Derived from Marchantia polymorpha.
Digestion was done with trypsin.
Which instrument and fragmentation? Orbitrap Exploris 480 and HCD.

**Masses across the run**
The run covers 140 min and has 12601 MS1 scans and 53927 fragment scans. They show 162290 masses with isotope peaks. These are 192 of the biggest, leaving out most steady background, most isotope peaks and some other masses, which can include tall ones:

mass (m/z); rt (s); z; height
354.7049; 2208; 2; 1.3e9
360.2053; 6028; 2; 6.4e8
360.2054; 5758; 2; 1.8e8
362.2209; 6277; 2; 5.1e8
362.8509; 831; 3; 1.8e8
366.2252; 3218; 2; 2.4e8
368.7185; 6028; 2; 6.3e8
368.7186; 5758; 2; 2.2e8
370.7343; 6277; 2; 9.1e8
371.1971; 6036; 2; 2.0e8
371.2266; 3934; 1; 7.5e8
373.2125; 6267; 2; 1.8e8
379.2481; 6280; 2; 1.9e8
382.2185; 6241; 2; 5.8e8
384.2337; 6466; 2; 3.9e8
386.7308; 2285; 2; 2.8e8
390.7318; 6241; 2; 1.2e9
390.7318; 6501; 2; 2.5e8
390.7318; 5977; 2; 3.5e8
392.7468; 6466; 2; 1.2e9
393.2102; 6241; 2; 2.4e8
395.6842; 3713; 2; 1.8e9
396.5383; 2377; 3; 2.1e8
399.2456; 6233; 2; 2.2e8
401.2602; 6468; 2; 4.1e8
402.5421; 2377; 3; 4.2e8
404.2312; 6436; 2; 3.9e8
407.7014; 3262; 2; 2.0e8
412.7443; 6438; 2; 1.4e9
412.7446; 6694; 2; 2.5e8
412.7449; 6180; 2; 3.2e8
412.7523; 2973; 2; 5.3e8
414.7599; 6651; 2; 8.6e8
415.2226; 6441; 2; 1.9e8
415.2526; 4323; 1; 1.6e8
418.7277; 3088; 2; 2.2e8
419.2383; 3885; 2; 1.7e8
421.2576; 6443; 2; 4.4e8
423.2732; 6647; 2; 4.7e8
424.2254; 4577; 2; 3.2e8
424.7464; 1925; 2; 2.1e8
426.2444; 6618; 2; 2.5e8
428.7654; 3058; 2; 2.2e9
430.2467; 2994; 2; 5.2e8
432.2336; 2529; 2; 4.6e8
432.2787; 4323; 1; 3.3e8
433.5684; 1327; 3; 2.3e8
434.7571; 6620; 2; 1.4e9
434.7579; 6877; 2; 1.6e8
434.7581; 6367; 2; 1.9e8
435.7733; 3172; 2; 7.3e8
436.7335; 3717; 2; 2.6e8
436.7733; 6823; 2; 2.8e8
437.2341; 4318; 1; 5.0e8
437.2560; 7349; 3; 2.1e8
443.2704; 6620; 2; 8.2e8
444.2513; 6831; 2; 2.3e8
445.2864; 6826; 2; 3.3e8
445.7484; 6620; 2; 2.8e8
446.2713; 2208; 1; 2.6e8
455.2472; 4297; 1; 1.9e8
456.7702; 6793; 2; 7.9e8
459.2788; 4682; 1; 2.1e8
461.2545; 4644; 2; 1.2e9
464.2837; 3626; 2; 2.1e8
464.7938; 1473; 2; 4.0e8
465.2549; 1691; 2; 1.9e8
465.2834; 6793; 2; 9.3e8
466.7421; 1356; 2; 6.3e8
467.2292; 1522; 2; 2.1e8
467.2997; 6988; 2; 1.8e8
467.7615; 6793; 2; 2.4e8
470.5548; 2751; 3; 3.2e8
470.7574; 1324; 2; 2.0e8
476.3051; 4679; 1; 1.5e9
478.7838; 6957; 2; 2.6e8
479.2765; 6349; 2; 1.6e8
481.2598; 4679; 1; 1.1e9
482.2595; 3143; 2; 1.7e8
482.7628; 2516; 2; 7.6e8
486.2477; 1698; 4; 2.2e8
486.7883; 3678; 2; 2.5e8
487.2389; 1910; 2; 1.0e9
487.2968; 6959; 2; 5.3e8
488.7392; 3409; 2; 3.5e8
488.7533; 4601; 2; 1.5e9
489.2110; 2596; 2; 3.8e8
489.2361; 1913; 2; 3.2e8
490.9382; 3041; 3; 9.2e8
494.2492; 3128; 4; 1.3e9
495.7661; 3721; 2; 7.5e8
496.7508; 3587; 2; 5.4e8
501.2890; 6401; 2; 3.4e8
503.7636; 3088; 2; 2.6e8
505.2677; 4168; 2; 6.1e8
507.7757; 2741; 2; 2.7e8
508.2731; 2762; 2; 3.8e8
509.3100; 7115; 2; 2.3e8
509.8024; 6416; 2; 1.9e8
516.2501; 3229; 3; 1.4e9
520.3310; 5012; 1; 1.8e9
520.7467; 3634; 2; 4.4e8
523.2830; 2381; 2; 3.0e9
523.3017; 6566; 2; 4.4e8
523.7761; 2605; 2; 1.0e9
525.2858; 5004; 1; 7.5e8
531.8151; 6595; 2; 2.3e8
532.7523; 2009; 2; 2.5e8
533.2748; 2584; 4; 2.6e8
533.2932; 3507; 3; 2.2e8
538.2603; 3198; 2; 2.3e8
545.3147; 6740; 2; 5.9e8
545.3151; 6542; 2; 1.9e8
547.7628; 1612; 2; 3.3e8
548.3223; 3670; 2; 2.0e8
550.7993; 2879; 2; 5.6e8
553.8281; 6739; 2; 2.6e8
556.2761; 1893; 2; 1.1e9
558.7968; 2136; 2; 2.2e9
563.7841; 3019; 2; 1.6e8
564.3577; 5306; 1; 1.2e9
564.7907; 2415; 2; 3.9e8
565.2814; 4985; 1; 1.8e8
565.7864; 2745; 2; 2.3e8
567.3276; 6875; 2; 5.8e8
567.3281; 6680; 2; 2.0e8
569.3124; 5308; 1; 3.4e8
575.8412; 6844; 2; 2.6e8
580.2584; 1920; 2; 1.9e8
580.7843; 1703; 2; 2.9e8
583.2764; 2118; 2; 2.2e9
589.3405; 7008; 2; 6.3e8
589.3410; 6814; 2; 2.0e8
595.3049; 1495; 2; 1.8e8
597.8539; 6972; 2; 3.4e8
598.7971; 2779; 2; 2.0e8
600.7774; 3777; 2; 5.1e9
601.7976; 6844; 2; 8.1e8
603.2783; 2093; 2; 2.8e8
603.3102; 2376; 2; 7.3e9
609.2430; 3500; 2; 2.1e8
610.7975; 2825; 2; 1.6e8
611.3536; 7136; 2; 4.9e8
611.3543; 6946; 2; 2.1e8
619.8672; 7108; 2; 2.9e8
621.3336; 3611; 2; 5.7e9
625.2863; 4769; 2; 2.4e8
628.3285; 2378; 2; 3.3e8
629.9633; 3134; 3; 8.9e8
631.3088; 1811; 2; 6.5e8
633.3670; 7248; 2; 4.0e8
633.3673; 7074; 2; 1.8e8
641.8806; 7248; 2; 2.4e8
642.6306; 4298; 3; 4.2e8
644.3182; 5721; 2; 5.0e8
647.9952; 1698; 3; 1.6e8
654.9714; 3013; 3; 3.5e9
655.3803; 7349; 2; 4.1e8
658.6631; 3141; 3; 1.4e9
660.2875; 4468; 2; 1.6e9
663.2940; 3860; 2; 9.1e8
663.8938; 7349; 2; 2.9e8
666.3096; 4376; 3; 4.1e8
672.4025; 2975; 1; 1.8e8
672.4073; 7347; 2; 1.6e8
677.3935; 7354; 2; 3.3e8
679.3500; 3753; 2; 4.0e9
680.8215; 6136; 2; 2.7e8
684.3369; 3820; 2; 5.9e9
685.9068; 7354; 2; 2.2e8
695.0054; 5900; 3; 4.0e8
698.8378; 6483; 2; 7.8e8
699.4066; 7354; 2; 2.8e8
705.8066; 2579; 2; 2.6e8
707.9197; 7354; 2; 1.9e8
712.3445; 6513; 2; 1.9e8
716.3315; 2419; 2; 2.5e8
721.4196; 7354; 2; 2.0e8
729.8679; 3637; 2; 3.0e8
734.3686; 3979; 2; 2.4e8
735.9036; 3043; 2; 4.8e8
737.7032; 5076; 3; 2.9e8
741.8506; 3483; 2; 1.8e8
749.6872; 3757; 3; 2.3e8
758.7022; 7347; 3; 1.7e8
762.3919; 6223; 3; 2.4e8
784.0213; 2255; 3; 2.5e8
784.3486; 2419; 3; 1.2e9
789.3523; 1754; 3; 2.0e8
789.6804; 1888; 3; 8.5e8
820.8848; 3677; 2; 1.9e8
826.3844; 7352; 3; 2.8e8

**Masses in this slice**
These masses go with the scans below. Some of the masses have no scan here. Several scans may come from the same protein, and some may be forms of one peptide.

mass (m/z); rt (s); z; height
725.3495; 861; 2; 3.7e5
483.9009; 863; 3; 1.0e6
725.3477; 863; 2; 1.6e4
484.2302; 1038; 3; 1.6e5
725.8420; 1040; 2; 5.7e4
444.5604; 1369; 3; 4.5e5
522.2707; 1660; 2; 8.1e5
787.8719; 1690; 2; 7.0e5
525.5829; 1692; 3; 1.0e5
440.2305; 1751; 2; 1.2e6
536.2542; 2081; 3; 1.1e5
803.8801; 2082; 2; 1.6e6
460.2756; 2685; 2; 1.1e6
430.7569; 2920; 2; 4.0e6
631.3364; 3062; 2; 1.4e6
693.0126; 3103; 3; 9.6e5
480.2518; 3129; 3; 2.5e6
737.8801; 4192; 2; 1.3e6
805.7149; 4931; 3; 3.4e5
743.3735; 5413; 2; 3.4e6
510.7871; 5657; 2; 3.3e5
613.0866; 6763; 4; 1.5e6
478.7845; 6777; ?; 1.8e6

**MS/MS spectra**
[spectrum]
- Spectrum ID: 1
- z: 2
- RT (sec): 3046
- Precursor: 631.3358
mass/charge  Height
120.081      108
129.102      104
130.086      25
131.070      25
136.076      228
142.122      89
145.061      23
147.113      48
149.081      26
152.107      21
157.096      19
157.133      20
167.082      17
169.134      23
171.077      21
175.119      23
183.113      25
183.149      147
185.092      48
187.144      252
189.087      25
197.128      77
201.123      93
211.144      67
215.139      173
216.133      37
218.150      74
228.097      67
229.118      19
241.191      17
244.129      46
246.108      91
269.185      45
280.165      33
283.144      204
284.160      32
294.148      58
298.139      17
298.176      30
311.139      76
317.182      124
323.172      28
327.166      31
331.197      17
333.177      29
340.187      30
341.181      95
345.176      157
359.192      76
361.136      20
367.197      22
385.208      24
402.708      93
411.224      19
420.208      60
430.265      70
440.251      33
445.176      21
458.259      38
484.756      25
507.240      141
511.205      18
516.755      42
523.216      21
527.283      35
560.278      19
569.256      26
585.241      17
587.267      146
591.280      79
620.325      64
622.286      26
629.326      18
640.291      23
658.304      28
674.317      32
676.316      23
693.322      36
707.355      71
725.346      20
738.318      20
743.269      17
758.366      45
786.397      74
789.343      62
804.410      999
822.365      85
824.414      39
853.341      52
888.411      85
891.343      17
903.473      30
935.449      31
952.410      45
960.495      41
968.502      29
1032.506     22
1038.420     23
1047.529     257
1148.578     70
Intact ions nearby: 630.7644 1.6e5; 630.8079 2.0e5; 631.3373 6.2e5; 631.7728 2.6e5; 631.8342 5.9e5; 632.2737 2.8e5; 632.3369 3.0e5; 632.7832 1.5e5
Proposed sequence: ITSGVPSISSDAK, 0.99
Marked peaks:
ion	m/z
y1 +K	147.113
y2 +A	218.150
y3 +D	333.177
y4 +S	420.208
y5 +S	507.240
y6 +I	620.325
y7 +S	707.355
y8 +P	804.410
y8(2+)	402.708
y9 +V	903.473
y10 +G	960.495
y11 +S	1047.529
y12 +T	1148.578
b2 +IT	215.139
b4 +SG	359.192
b5 +V	458.259
y1-H2O	129.102
y1-NH3	130.086
y2-NH3	201.123
y7-H2O(2+)	345.176
y8-H2O	786.397
b2-H2O	197.128
b3-H2O	284.160
b4-H2O	341.181
b5-H2O	440.251
a2	187.144
a4	331.197
a5	430.265
int(SG)	145.061
int(GV)	157.096
int(PS-H2O)	167.082
int(TS-H2O)	171.077
int(PS)	185.092
int(TS)	189.087
int(TSG-H2O)	228.097
int(SGV)	244.129
int(TSG)	246.108
int(PSI-H2O)	280.165
int(PSI)	298.176
int(SSDA)	361.136
int(PSIS)	385.208
int(PSISSD)	587.267

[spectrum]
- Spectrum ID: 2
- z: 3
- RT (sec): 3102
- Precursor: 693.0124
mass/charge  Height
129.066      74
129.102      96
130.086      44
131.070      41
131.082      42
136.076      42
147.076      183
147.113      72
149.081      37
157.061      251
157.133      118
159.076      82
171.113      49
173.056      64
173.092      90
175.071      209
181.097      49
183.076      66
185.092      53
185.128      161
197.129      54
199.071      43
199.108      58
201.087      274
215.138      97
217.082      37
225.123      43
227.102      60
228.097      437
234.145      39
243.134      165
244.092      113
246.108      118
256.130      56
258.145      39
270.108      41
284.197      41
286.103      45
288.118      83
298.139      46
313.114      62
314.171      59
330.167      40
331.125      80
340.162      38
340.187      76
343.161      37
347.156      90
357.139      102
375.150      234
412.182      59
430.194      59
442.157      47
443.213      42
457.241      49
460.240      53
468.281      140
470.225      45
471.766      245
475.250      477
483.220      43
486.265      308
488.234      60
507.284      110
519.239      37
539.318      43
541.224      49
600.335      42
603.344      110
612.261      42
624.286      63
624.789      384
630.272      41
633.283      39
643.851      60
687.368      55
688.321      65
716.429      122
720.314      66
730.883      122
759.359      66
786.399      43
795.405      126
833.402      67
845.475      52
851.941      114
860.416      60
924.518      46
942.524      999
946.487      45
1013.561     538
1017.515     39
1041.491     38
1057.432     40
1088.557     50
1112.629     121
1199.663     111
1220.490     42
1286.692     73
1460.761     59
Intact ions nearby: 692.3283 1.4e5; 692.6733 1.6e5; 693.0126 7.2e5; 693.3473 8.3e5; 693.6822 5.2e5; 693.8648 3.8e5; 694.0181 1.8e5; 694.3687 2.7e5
Proposed sequence: SSAELESSSSVAPELKPSGSK, 0.99
Marked peaks:
ion	m/z
y1 +K	147.113
y2 +S	234.145
y5 +PSG	475.250
y6 +K	603.344
y7 +L	716.429
y8 +E	845.475
y9 +P	942.524
y9(2+)	471.766
y10 +A	1013.561
y10(2+)	507.284
y11 +V	1112.629
y12 +S	1199.663
y12(2+)	600.335
y13 +S	1286.692
y13(2+)	643.851
y14(2+) +S	687.368
y15 +S	1460.761
y15(2+)	730.883
y16(2+) +E	795.405
y17(2+) +L	851.941
b2 +SS	175.071
b3 +A	246.108
b4 +E	375.150
b5 +L	488.234
y1-H2O	129.102
y1-NH3	130.086
y5-H2O	457.241
y9-H2O	924.518
y16-H2O(2+)	786.399
b2-H2O	157.061
b3-H2O	228.097
b4-H2O	357.139
b5-H2O	470.225
a2	147.076
a4	347.156
a5	460.240
int(SA-CO)	131.082
int(SA)	159.076
int(VA)	171.113
int(AE-CO)	173.092
int(AE-H2O)	183.076
int(PS)	185.092
int(ES-H2O)	199.071
int(PE-CO)	199.108
int(AE)	201.087
int(EL-CO)	215.138
int(ES)	217.082
int(EL-H2O)	225.123
int(PE)	227.102
int(EL)	243.134
int(SVA)	258.145
int(SAE-H2O)	270.108
int(SAE)	288.118
int(APE)	298.139
int(AEL)	314.171
int(LES)	330.167
int(PEL)	340.187
int(AELE)	443.213
int(PELK)	468.281

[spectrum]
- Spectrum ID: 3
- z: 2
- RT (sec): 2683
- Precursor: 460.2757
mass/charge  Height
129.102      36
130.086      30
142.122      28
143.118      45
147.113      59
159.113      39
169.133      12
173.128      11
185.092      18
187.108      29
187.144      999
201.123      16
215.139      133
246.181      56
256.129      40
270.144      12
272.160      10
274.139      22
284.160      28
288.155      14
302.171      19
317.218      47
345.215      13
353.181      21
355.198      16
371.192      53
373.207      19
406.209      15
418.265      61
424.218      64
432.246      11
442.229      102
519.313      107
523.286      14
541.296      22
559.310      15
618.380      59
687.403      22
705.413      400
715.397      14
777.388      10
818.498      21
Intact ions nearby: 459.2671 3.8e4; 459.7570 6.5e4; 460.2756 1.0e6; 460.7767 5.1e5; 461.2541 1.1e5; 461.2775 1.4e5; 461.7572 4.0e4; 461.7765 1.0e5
Proposed sequence: TLSVTTAVK, 0.99
Marked peaks:
ion	m/z
y1 +K	147.113
y2 +V	246.181
y3 +A	317.218
y4 +T	418.265
y5 +T	519.313
y6 +V	618.380
y7 +S	705.413
y8 +L	818.498
b2 +TL	215.139
b3 +S	302.171
y1-H2O	129.102
y1-NH3	130.086
y4-NH3(2+)	201.123
y7-H2O	687.403
b3-H2O	284.160
a2	187.144
int(SV-CO)	159.113
int(SV)	187.108
int(TTA-H2O)	256.129
int(SVT-H2O)	270.144
int(TAV)	272.160
int(TTA)	274.139
int(SVT)	288.155
int(VTTA)	373.207

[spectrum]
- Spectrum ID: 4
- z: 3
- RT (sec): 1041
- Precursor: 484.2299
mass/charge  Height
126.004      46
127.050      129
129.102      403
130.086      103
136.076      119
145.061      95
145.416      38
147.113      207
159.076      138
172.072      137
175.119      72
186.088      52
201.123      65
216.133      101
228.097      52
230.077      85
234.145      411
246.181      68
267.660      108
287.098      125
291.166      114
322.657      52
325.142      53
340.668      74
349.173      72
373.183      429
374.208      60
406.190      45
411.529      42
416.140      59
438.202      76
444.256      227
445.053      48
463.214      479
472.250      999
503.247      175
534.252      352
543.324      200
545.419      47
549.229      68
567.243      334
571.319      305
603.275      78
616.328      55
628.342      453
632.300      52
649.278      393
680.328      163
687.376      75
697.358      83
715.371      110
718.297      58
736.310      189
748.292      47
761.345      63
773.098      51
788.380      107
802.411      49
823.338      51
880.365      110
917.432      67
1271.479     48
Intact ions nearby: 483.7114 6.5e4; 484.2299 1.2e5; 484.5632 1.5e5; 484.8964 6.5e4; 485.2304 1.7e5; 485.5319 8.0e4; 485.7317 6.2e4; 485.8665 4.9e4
Proposed sequence: RSEVVGSSN(deam)AGGDSK, 0.99
Marked peaks:
ion	m/z
y1 +K	147.113
y2 +S	234.145
y3 +D	349.173
y4 +G	406.190
y5 +G	463.214
y6 +A	534.252
y7 +N(deam)	649.278
y7(2+)	325.142
y8 +S	736.310
y9 +S	823.338
y10 +G	880.365
b3 +RSE	373.183
b4 +V	472.250
b5 +V	571.319
b6 +G	628.342
b7 +S	715.371
b8 +S	802.411
b9 +N(deam)	917.432
y1-H2O	129.102
y1-NH3	130.086
y2-H2O	216.133
y8-H2O	718.297
b7-H2O	697.358
a4	444.256
a5	543.324
a7	687.376
int(GS-H2O)	127.050
int(GS)	145.061
int(AGG)	186.088
int(GGD)	230.077

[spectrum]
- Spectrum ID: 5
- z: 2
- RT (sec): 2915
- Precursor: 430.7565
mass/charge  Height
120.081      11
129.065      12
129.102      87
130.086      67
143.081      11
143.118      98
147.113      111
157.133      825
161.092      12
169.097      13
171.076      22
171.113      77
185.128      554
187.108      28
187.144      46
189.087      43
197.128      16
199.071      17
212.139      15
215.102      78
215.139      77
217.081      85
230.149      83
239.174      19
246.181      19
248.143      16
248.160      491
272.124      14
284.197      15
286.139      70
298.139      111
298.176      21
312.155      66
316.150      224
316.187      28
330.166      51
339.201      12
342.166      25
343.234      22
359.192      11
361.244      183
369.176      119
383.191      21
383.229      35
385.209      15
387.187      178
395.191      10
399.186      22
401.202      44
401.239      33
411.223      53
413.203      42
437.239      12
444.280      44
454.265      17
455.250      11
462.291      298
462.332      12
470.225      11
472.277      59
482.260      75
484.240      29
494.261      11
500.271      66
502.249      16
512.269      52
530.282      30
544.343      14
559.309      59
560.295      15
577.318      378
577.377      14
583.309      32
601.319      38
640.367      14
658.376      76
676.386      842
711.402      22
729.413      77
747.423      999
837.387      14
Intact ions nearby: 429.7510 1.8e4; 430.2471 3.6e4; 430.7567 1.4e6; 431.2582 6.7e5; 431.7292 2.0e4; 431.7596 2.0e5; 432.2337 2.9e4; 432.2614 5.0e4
Proposed sequence: IAVDTLTK, 0.99
Marked peaks:
ion	m/z
y1 +K	147.113
y2 +T	248.160
y3 +L	361.244
y4 +T	462.291
y5 +D	577.318
y6 +V	676.386
y7 +A	747.423
b2 +IA	185.128
b3 +V	284.197
b5 +DT	500.271
y1-H2O	129.102
y1-NH3	130.086
y2-H2O	230.149
y3-H2O	343.234
y4-H2O	444.280
y5-H2O	559.309
y5-NH3	560.295
y6-H2O	658.376
y7-H2O	729.413
b5-H2O	482.260
a2	157.133
a5	472.277
int(AV-CO)	143.118
int(AV)	171.113
int(VD-CO)	187.108
int(TL-CO)	187.144
int(DT-CO)	189.087
int(TL-H2O)	197.128
int(DT-H2O)	199.071
int(VD)	215.102
int(TL)	215.139
int(DT)	217.081
int(AVD)	286.139
int(VDT-H2O)	298.139
int(TLT-H2O)	298.176
int(DTL-H2O)	312.155
int(VDT)	316.150
int(TLT)	316.187
int(DTL)	330.166
int(AVDT)	387.187

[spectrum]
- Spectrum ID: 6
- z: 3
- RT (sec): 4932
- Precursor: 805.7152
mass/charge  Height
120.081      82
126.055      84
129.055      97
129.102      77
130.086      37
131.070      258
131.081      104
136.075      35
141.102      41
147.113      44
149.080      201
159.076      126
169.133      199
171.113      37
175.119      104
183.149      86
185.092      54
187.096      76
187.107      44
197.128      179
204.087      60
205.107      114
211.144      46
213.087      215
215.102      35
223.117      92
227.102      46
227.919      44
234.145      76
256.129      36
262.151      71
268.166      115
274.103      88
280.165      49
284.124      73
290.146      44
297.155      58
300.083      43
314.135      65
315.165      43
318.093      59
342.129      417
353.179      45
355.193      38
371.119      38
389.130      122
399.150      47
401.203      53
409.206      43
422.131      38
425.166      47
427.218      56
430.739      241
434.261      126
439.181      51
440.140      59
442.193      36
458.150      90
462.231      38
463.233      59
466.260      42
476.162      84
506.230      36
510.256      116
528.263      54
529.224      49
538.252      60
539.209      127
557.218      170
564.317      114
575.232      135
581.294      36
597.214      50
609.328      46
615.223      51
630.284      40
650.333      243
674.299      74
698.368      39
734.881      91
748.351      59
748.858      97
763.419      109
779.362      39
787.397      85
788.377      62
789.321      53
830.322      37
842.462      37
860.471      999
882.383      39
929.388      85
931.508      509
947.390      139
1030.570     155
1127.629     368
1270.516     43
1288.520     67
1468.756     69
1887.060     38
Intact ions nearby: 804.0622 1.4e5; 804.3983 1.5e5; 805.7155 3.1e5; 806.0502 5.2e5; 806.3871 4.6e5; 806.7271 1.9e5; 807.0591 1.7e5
Proposed sequence: SADDSVVDGTPDEPVAPLSETVSK, 0.99
Marked peaks:
ion	m/z
y1 +K	147.113
y2 +S	234.145
y4 +TV	434.261
y6 +SE	650.333
y7 +L	763.419
y8 +P	860.471
y8(2+)	430.739
y9 +A	931.508
y9(2+)	466.260
y10 +V	1030.570
y11 +P	1127.629
y11(2+)	564.317
y14 +PDE	1468.756
y14(2+)	734.881
b2 +SA	159.076
b3 +D	274.103
b4 +D	389.130
b5 +S	476.162
b6 +V	575.232
b7 +V	674.299
b8 +D	789.321
b10 +GT	947.390
b13 +PDE	1288.520
y1-H2O	129.102
y1-NH3	130.086
y8-H2O	842.462
b4-H2O	371.119
b5-H2O	458.150
b6-H2O	557.218
b10-H2O	929.388
b13-H2O	1270.516
a2	131.081
int(PV-CO)	169.133
int(VA)	171.113
int(PL-CO)	183.149
int(PD-CO)	185.092
int(SV)	187.107
int(PV)	197.128
int(PL)	211.144
int(PD)	213.087
int(VD)	215.102
int(EP)	227.102
int(GTP)	256.129
int(PVA)	268.166
int(DDS-H2O)	300.083
int(TPD)	314.135
int(DDS)	318.093
int(PDE)	342.129
int(DSVV)	401.203
int(PLSE)	427.218
int(PDEP)	439.181
int(PLSET)	528.263
int(PDEPV)	538.252

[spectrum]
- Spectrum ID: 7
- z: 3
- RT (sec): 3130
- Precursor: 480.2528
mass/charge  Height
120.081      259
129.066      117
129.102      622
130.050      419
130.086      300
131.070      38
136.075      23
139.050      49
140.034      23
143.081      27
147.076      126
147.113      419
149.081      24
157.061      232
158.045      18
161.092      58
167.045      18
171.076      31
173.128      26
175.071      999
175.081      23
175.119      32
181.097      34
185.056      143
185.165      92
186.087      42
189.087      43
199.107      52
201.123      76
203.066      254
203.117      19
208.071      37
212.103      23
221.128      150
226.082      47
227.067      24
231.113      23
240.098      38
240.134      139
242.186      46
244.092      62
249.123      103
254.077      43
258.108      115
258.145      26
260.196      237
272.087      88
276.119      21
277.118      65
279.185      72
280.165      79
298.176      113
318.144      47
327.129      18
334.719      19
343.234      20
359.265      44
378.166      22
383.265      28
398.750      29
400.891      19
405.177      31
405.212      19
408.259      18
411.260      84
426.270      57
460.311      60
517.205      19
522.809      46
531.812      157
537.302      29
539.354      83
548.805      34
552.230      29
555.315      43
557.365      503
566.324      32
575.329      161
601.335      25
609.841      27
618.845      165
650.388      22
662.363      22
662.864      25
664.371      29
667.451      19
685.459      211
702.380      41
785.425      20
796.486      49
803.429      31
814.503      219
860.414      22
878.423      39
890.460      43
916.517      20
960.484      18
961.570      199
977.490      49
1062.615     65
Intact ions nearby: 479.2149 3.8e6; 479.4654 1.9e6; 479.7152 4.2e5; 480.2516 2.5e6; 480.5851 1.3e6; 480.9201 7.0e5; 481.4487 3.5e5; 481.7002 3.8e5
Proposed sequence: DSSSTFEKPTVLK, 0.99
Marked peaks:
ion	m/z
y1 +K	147.113
y2 +L	260.196
y3 +V	359.265
y4 +T	460.311
y5 +P	557.365
y5(2+)	279.185
y6 +K	685.459
y6(2+)	343.234
y7 +E	814.503
y8 +F	961.570
y9 +T	1062.615
y9(2+)	531.812
y10(2+) +S	575.329
y11(2+) +S	618.845
y12(2+) +S	662.363
b2 +DS	203.066
y1-H2O	129.102
y1-NH3	130.086
y2-H2O	242.186
y5-H2O	539.354
y6-H2O	667.451
y6-NH3(2+)	334.719
y7-H2O	796.486
y7-H2O(2+)	398.750
y9-H2O(2+)	522.809
y10-H2O(2+)	566.324
y11-H2O(2+)	609.841
b2-H2O	185.056
b3-H2O	272.087
a2	175.071
int(ST-CO)	161.092
int(ST-H2O)	171.076
int(TV-CO)	173.128
int(PT-H2O)	181.097
int(ST)	189.087
int(PT)	199.107
int(TV)	201.123
int(TF-CO)	221.128
int(TF-H2O)	231.113
int(EK-H2O)	240.134
int(TF)	249.123
int(SST-H2O)	258.108
int(EK)	258.145
int(SST)	276.119
int(FE)	277.118
int(PTV-H2O)	280.165
int(PTV)	298.176
int(TFE)	378.166
int(FEK)	405.212
int(PTVL)	411.260
int(KPTV)	426.270
immonium F	120.081
y12(2+) M+1	662.864

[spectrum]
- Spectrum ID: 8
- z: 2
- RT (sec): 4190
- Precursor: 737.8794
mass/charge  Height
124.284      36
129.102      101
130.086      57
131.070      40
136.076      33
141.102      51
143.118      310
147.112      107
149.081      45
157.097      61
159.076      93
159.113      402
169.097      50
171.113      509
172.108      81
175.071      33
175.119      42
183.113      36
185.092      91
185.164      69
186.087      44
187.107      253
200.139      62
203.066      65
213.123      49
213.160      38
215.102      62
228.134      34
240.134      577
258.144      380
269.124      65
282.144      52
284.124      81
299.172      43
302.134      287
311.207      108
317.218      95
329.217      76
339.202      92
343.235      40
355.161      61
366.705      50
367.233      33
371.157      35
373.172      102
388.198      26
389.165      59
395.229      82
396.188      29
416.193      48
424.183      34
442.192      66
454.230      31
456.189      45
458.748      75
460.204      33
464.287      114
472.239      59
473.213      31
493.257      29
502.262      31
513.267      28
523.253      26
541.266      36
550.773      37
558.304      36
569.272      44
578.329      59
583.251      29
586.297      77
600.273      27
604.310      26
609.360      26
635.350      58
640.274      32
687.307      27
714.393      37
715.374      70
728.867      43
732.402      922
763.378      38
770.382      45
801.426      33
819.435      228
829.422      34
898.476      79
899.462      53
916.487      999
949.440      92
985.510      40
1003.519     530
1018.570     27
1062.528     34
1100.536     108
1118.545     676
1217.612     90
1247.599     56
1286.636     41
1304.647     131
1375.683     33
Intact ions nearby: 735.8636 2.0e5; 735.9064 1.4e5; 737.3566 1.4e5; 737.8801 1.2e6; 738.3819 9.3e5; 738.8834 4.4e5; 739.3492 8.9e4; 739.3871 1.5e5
Proposed sequence: VASVDSPSPGNFGIK, 0.99
Marked peaks:
ion	m/z
y1 +K	147.112
y3 +GI	317.218
y4 +F	464.287
y5 +N	578.329
y6 +G	635.350
y7 +P	732.402
y7(2+)	366.705
y8 +S	819.435
y9 +P	916.487
y9(2+)	458.748
y10 +S	1003.519
y10(2+)	502.262
y11 +D	1118.545
y12 +V	1217.612
y13 +S	1304.647
y14 +A	1375.683
b2 +VA	171.113
b3 +S	258.144
b5 +VD	472.239
y1-H2O	129.102
y1-NH3	130.086
y7-NH3	715.374
y8-H2O	801.426
y9-H2O	898.476
y9-NH3	899.462
y10-H2O	985.510
y10-H2O(2+)	493.257
y11-H2O	1100.536
y11-H2O(2+)	550.773
y13-H2O	1286.636
b3-H2O	240.134
b4-H2O	339.202
b5-H2O	454.230
b6-H2O	541.266
a2	143.118
precursor-H2O(2+)	728.867
int(SP-CO)	157.097
int(AS)	159.076
int(SV-CO)	159.113
int(SV-H2O)	169.097
int(DS-CO)	175.071
int(SP)	185.092
int(SV)	187.107
int(DS)	203.066
int(VD)	215.102
int(PGN)	269.124
int(PSP)	282.144
int(SVD-H2O)	284.124
int(SVD)	302.134
int(ASVD)	373.172
int(SVDS)	389.165
int(PGNF)	416.193
int(PGNFG)	473.213
int(PGNFGI)	586.297
int(PSPGNF)	600.273

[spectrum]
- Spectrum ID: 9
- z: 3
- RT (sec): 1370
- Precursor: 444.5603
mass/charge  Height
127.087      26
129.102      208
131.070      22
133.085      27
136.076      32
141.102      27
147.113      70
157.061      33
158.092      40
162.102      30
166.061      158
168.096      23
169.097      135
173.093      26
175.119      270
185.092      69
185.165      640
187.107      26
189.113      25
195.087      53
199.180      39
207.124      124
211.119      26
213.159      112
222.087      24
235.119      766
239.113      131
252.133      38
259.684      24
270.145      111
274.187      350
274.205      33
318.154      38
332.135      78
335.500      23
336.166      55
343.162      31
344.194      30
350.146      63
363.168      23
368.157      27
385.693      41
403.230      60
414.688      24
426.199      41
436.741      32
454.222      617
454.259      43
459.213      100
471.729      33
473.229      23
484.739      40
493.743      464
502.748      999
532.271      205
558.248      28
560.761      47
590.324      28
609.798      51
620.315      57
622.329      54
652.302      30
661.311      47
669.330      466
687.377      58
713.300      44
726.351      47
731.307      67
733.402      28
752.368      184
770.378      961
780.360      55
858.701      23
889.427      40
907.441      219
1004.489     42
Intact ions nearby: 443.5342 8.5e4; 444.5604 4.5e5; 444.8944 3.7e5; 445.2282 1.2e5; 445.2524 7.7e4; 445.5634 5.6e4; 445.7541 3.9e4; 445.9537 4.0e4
Proposed sequence: IVDPHTHEEVR, 0.99
Marked peaks:
ion	m/z
y1 +R	175.119
y2 +V	274.187
y3 +E	403.230
y4 +E	532.271
y5 +H	669.330
y6 +T	770.378
y6(2+)	385.693
y7 +H	907.441
y7(2+)	454.222
y8 +P	1004.489
y8(2+)	502.748
y8(3+)	335.500
y10(2+) +VD	609.798
b2 +IV	213.159
y1-NH3	158.092
y5-NH3	652.302
y6-H2O	752.368
y7-H2O	889.427
y8-H2O(2+)	493.743
a2	185.165
int(PH-CO)	207.124
int(HT-CO)	211.119
int(PH)	235.119
int(HT)	239.113
int(PHT-H2O)	318.154
int(PHT)	336.166
int(DPH)	350.146
int(THE)	368.157
int(PHTHEE)	731.307

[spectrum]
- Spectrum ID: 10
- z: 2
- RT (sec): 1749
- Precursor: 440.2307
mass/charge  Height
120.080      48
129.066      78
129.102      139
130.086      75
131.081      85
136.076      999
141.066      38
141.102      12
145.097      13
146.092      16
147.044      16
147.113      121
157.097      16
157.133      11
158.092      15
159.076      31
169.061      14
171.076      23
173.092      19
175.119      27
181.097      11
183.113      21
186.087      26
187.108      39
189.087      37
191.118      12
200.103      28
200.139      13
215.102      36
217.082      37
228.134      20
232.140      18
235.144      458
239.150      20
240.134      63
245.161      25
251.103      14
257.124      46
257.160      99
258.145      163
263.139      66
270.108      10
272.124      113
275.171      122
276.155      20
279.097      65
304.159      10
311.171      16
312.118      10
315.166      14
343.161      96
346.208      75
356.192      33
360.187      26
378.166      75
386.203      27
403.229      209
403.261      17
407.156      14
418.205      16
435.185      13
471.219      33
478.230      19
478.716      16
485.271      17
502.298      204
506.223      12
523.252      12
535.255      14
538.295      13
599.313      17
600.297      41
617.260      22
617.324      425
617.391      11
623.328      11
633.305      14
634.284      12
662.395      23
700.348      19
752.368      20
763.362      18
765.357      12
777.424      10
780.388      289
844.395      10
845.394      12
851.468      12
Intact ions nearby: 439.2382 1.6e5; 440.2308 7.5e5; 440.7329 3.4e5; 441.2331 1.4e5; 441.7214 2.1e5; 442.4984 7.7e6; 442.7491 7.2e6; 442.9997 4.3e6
Proposed sequence: VYDVGAQK, 0.99
Marked peaks:
ion	m/z
y1 +K	147.113
y2 +Q	275.171
y3 +A	346.208
y4 +G	403.229
y5 +V	502.298
y6 +D	617.324
y7 +Y	780.388
b2 +VY	263.139
b3 +D	378.166
y1-H2O	129.102
y1-NH3	130.086
y2-H2O	257.160
y2-NH3	258.145
y4-NH3	386.203
y5-NH3	485.271
y6-H2O	599.313
y6-NH3	600.297
y7-NH3	763.362
a2	235.144
int(GA)	129.066
int(VG)	157.097
int(DV-CO)	187.108
int(AQ)	200.103
int(DV)	215.102
int(VGA)	228.134
int(YD-CO)	251.103
int(GAQ)	257.124
int(DVG)	272.124
int(YD)	279.097
int(DVGA)	343.161
int(VGAQ)	356.192
int(YDVG)	435.185
immonium Y	136.076

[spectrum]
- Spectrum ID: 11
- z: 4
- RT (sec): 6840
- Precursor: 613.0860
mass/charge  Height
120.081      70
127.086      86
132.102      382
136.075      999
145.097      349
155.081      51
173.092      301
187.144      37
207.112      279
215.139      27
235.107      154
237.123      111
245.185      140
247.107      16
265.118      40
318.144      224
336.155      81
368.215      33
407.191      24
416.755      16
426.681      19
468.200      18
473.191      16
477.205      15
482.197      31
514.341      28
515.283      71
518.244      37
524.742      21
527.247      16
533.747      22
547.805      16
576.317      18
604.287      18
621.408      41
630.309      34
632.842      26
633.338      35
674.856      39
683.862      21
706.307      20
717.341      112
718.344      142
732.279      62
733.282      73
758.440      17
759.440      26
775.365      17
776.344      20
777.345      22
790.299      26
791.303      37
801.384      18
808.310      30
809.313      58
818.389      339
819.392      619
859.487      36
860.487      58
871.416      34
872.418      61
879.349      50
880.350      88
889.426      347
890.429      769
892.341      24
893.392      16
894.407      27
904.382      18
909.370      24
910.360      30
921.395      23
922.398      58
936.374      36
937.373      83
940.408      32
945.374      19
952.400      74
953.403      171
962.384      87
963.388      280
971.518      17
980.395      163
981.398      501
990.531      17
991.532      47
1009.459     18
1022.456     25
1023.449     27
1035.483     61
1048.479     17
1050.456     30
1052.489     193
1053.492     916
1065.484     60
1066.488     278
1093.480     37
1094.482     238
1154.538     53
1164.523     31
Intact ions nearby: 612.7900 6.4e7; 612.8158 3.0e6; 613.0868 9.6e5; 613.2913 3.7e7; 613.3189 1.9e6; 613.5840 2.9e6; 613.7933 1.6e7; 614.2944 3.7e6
Proposed sequence: not identified

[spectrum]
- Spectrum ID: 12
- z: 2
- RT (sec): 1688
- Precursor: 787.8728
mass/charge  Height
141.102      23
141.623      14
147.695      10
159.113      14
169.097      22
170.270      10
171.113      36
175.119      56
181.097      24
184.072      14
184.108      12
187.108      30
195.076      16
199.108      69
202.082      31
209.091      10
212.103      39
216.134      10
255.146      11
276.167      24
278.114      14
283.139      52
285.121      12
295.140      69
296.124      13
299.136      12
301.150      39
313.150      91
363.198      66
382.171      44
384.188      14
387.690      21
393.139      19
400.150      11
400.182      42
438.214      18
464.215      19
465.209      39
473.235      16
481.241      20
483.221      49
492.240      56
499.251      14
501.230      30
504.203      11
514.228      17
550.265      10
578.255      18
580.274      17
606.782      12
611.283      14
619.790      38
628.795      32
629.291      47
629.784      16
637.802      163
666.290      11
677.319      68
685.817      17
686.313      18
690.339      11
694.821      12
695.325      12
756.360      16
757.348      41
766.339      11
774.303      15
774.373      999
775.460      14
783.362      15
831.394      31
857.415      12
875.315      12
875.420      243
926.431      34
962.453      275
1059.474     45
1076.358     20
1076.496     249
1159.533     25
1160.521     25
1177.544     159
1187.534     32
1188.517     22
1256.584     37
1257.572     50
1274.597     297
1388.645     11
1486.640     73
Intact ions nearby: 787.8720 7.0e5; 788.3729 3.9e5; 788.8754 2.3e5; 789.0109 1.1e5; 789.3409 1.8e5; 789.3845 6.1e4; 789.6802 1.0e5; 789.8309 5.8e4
Proposed sequence: VSNPTNSTPGQESTR, 0.99
Marked peaks:
ion	m/z
y1 +R	175.119
y2 +T	276.167
y3 +S	363.198
y4 +E	492.240
y6 +GQ	677.319
y7 +P	774.373
y7(2+)	387.690
y8 +T	875.420
y8(2+)	438.214
y9 +S	962.453
y10 +N	1076.496
y11 +T	1177.544
y12 +P	1274.597
y12(2+)	637.802
y13 +N	1388.645
y13(2+)	694.821
b2 +VS	187.108
b3 +N	301.150
b5 +PT	499.251
y7-H2O	756.360
y7-NH3	757.348
y8-H2O	857.415
y10-NH3	1059.474
y11-H2O	1159.533
y11-NH3	1160.521
y11-H2O(2+)	580.274
y12-H2O	1256.584
y12-NH3	1257.572
y12-H2O(2+)	628.795
y12-NH3(2+)	629.291
y13-H2O(2+)	685.817
y13-NH3(2+)	686.313
b2-H2O	169.097
b3-H2O	283.139
b5-H2O	481.241
b8-H2O	783.362
a2	159.113
int(PT-CO)	171.113
int(PT-H2O)	181.097
int(SN-H2O)	184.072
int(NP-CO)	184.108
int(PT)	199.108
int(SN)	202.082
int(NP)	212.103
int(NPT-H2O)	295.140
int(SNP)	299.136
int(NPT)	313.150
int(TPGQ)	384.188
int(SNPT)	400.182
int(PTNST)	501.230
y13(2+) M+1	695.325

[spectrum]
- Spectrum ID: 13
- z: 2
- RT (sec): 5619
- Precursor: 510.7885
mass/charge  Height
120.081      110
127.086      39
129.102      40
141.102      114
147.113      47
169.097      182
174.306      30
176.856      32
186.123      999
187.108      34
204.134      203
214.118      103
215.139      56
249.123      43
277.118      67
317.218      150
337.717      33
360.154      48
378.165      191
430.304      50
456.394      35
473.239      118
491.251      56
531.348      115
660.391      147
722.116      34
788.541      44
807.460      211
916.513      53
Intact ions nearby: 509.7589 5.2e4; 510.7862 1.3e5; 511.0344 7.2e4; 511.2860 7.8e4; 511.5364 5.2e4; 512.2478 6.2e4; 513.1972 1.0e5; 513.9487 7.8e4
Proposed sequence: NVFETLIGK, 0.99
Marked peaks:
ion	m/z
y1 +K	147.113
y2 +G	204.134
y3 +I	317.218
y4 +L	430.304
y5 +T	531.348
y6 +E	660.391
y7 +F	807.460
b2 +NV	214.118
y1-H2O	129.102
y2-NH3	187.108
a2	186.123
int(TL)	215.139
int(FE-CO)	249.123
int(FE)	277.118
int(FET-H2O)	360.154
int(FET)	378.165
int(FETL)	491.251
immonium F	120.081

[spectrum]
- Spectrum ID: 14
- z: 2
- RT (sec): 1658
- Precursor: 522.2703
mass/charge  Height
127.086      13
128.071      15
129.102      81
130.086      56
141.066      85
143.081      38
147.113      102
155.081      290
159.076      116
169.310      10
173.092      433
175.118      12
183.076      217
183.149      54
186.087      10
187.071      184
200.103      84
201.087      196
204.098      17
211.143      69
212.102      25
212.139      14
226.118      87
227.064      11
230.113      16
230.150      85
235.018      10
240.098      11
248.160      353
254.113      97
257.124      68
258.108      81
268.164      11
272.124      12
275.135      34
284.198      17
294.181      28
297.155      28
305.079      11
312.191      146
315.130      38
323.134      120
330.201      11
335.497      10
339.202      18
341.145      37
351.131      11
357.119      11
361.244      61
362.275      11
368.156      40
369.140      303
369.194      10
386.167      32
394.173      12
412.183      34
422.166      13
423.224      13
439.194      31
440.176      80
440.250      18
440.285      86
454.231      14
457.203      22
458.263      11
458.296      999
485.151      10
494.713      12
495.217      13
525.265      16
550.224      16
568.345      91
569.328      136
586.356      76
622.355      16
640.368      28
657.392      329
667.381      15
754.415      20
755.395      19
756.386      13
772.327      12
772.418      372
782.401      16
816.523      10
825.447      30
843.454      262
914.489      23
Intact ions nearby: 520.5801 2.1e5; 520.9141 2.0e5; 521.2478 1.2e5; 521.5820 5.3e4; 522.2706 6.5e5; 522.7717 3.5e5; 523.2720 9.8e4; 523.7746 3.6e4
Proposed sequence: EAADAQPLTK, 0.99
Marked peaks:
ion	m/z
y1 +K	147.113
y2 +T	248.160
y3 +L	361.244
y4 +P	458.296
y5 +Q	586.356
y6 +A	657.392
y7 +D	772.418
y8 +A	843.454
y9 +A	914.489
b2 +EA	201.087
b3 +A	272.124
y1-H2O	129.102
y1-NH3	130.086
y2-H2O	230.150
y4-H2O	440.285
y5-H2O	568.345
y5-NH3	569.328
y6-NH3	640.368
y7-H2O	754.415
y7-NH3	755.395
y8-H2O	825.447
b2-H2O	183.076
b3-H2O	254.113
b4-H2O	369.140
b5-H2O	440.176
a2	173.092
int(AA)	143.081
int(AD-CO)	159.076
int(PL-CO)	183.149
int(AD)	187.071
int(AQ)	200.103
int(PL)	211.143
int(QP)	226.118
int(AAD)	258.108
int(PLT-H2O)	294.181
int(AQP)	297.155
int(PLT)	312.191
int(DAQ)	315.130
int(QPL)	339.202
int(ADAQ)	386.167
int(DAQP)	412.183
int(QPLT)	440.250

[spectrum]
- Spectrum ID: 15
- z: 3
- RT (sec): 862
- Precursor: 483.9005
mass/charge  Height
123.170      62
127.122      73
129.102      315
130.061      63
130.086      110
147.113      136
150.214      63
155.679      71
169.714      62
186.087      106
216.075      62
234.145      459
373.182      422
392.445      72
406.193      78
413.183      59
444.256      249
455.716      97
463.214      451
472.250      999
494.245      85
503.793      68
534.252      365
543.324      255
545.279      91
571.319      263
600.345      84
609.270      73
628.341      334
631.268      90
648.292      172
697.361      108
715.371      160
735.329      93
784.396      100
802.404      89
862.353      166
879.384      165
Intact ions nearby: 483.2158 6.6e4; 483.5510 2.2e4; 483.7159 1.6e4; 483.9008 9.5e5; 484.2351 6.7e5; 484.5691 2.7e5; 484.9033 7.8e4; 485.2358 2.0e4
Relative to scan 4, this peptide measures about 0.99 Da lighter. The peaks in common include that scan's b6, b7, b8, y1, y2, y4, y5 and y6. Shifted by that mass: that scan's y7 to 648.292, y8 to 735.329, y10 to 879.384.
Proposed sequence: RSEVVGSSNAGGDSK, 0.99
Marked peaks:
ion	m/z
y1 +K	147.113
y2 +S	234.145
y4 +GD	406.193
y5 +G	463.214
y6 +A	534.252
y7 +N	648.292
y8 +S	735.329
y10 +GS	879.384
b3 +RSE	373.182
b4 +V	472.250
b5 +V	571.319
b6 +G	628.341
b7 +S	715.371
b8 +S	802.404
b10(2+) +NA	494.245
y1-H2O	129.102
y1-NH3	130.086
y7-NH3	631.268
y10-NH3	862.353
b7-H2O	697.361
b8-H2O	784.396
a4	444.256
a5	543.324
a6	600.345
int(NA)	186.087

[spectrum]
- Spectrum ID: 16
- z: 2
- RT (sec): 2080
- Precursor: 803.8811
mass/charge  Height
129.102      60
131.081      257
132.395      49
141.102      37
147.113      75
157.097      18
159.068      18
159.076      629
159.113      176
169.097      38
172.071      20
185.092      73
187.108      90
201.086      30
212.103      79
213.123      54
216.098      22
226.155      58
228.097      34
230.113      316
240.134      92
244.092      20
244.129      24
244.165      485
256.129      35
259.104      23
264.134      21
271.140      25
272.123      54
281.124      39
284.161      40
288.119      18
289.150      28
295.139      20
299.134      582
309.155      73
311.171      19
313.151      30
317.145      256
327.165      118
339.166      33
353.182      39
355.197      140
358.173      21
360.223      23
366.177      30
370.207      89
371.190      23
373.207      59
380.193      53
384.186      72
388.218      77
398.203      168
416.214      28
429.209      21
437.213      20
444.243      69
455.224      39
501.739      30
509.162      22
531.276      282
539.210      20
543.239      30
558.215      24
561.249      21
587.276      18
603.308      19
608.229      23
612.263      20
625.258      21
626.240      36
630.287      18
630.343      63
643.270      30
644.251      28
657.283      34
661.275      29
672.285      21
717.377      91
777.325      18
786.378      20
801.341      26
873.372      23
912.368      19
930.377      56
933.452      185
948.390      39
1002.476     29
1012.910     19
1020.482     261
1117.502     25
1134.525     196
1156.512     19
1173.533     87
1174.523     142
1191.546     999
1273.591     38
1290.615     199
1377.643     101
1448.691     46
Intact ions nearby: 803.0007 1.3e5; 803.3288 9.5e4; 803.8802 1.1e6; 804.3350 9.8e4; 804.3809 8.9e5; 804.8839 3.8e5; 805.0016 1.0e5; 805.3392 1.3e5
Proposed sequence: SAASVGNSESSVSAEPK, 0.99
Marked peaks:
ion	m/z
y1 +K	147.113
y2 +P	244.165
y3 +E	373.207
y4 +A	444.243
y5 +S	531.276
y6 +V	630.343
y7 +S	717.377
y9 +ES	933.452
y10 +S	1020.482
y11 +N	1134.525
y12 +G	1191.546
y13 +V	1290.615
y14 +S	1377.643
y15 +A	1448.691
b2 +SA	159.076
b3 +A	230.113
b4 +S	317.145
b5 +V	416.214
b7 +GN	587.276
y1-H2O	129.102
y2-H2O	226.155
y3-H2O	355.197
y10-H2O	1002.476
y10-H2O(2+)	501.739
y11-NH3	1117.502
y12-H2O	1173.533
y12-NH3	1174.523
y13-NH3	1273.591
b3-H2O	212.103
b4-H2O	299.134
b5-H2O	398.203
b6-H2O	455.224
b8-NH3	657.283
a2	131.081
a4	289.150
a5	388.218
int(VG)	157.097
int(SV-CO)	159.113
int(SV-H2O)	169.097
int(GN)	172.071
int(SV)	187.108
int(AE)	201.086
int(SVG)	244.129
int(GNS)	259.104
int(VGN)	271.140
int(SAE)	288.119
int(SVGN)	358.173

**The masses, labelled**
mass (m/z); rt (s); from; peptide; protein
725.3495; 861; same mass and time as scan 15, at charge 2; RSEVVGSSNAGGDSK; Eukaryotic translation initiation factor 4 gamma 2 (A0A176VZX5)
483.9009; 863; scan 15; RSEVVGSSNAGGDSK; Eukaryotic translation initiation factor 4 gamma 2 (A0A176VZX5)
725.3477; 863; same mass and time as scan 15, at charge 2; RSEVVGSSNAGGDSK; Eukaryotic translation initiation factor 4 gamma 2 (A0A176VZX5)
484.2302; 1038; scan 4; RSEVVGSSN(deam)AGGDSK; Eukaryotic translation initiation factor 4 gamma 2 (A0A176VZX5)
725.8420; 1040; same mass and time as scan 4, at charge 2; RSEVVGSSN(deam)AGGDSK; Eukaryotic translation initiation factor 4 gamma 2 (A0A176VZX5)
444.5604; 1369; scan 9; IVDPHTHEEVR; Eukaryotic translation initiation factor 4 gamma 2 (A0A176VZX5)
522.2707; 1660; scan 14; EAADAQPLTK; Uncharacterized protein (A0A176VZT5)
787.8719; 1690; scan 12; VSNPTNSTPGQESTR; Eukaryotic translation initiation factor 4 gamma 2 (A0A176VZX5)
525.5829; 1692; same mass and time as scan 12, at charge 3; VSNPTNSTPGQESTR; Eukaryotic translation initiation factor 4 gamma 2 (A0A176VZX5)
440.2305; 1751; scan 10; VYDVGAQK; Uncharacterized protein (A0A176VZT5)
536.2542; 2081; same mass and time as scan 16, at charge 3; SAASVGNSESSVSAEPK; Eukaryotic translation initiation factor 4 gamma 2 (A0A176VZX5)
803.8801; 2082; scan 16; SAASVGNSESSVSAEPK; Eukaryotic translation initiation factor 4 gamma 2 (A0A176VZX5)
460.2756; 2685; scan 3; TLSVTTAVK; Eukaryotic translation initiation factor 4 gamma 2 (A0A176VZX5)
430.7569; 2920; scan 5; IAVDTLTK; T-complex protein 1 subunit epsilon (A0A176WSJ9)
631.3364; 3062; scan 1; ITSGVPSISSDAK; Eukaryotic translation initiation factor 4 gamma 2 (A0A176VZX5)
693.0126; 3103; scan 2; SSAELESSSSVAPELKPSGSK; Eukaryotic translation initiation factor 4 gamma 2 (A0A176VZX5)
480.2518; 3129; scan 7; DSSSTFEKPTVLK; Eukaryotic translation initiation factor 4 gamma 2 (A0A176VZX5)
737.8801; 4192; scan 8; VASVDSPSPGNFGIK; Eukaryotic translation initiation factor 4 gamma 2 (A0A176VZX5)
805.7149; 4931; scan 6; SADDSVVDGTPDEPVAPLSETVSK; Eukaryotic translation initiation factor 4 gamma 2 (A0A176VZX5)
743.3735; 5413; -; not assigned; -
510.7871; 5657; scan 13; NVFETLIGK; T-complex protein 1 subunit epsilon (A0A176WSJ9)
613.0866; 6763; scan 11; not assigned; -
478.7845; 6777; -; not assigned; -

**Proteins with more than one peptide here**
- Scans 1, 2, 3, 4, 6, 7, 8, 9, 12, 15 and 16: 10 peptides of Eukaryotic translation initiation factor 4 gamma 2 (AXG93_2145s1300, A0A176VZX5). These scans cover residues 530-540, 1063-1071, 1227-1250, 1312-1326, 1329-1345, 1417-1437, 1475-1489, 1491-1503 and 1519-1546 of its 2629 residues.
- Scans 5 and 13: 2 peptides of T-complex protein 1 subunit epsilon (AXG93_392s1240, A0A176WSJ9). These scans cover residues 139-146 and 501-509 of its 535 residues.
- Scans 10 and 14: 2 peptides of Uncharacterized protein (AXG93_3040s1360, A0A176VZT5). These scans cover residues 58-65 and 341-350 of its 401 residues.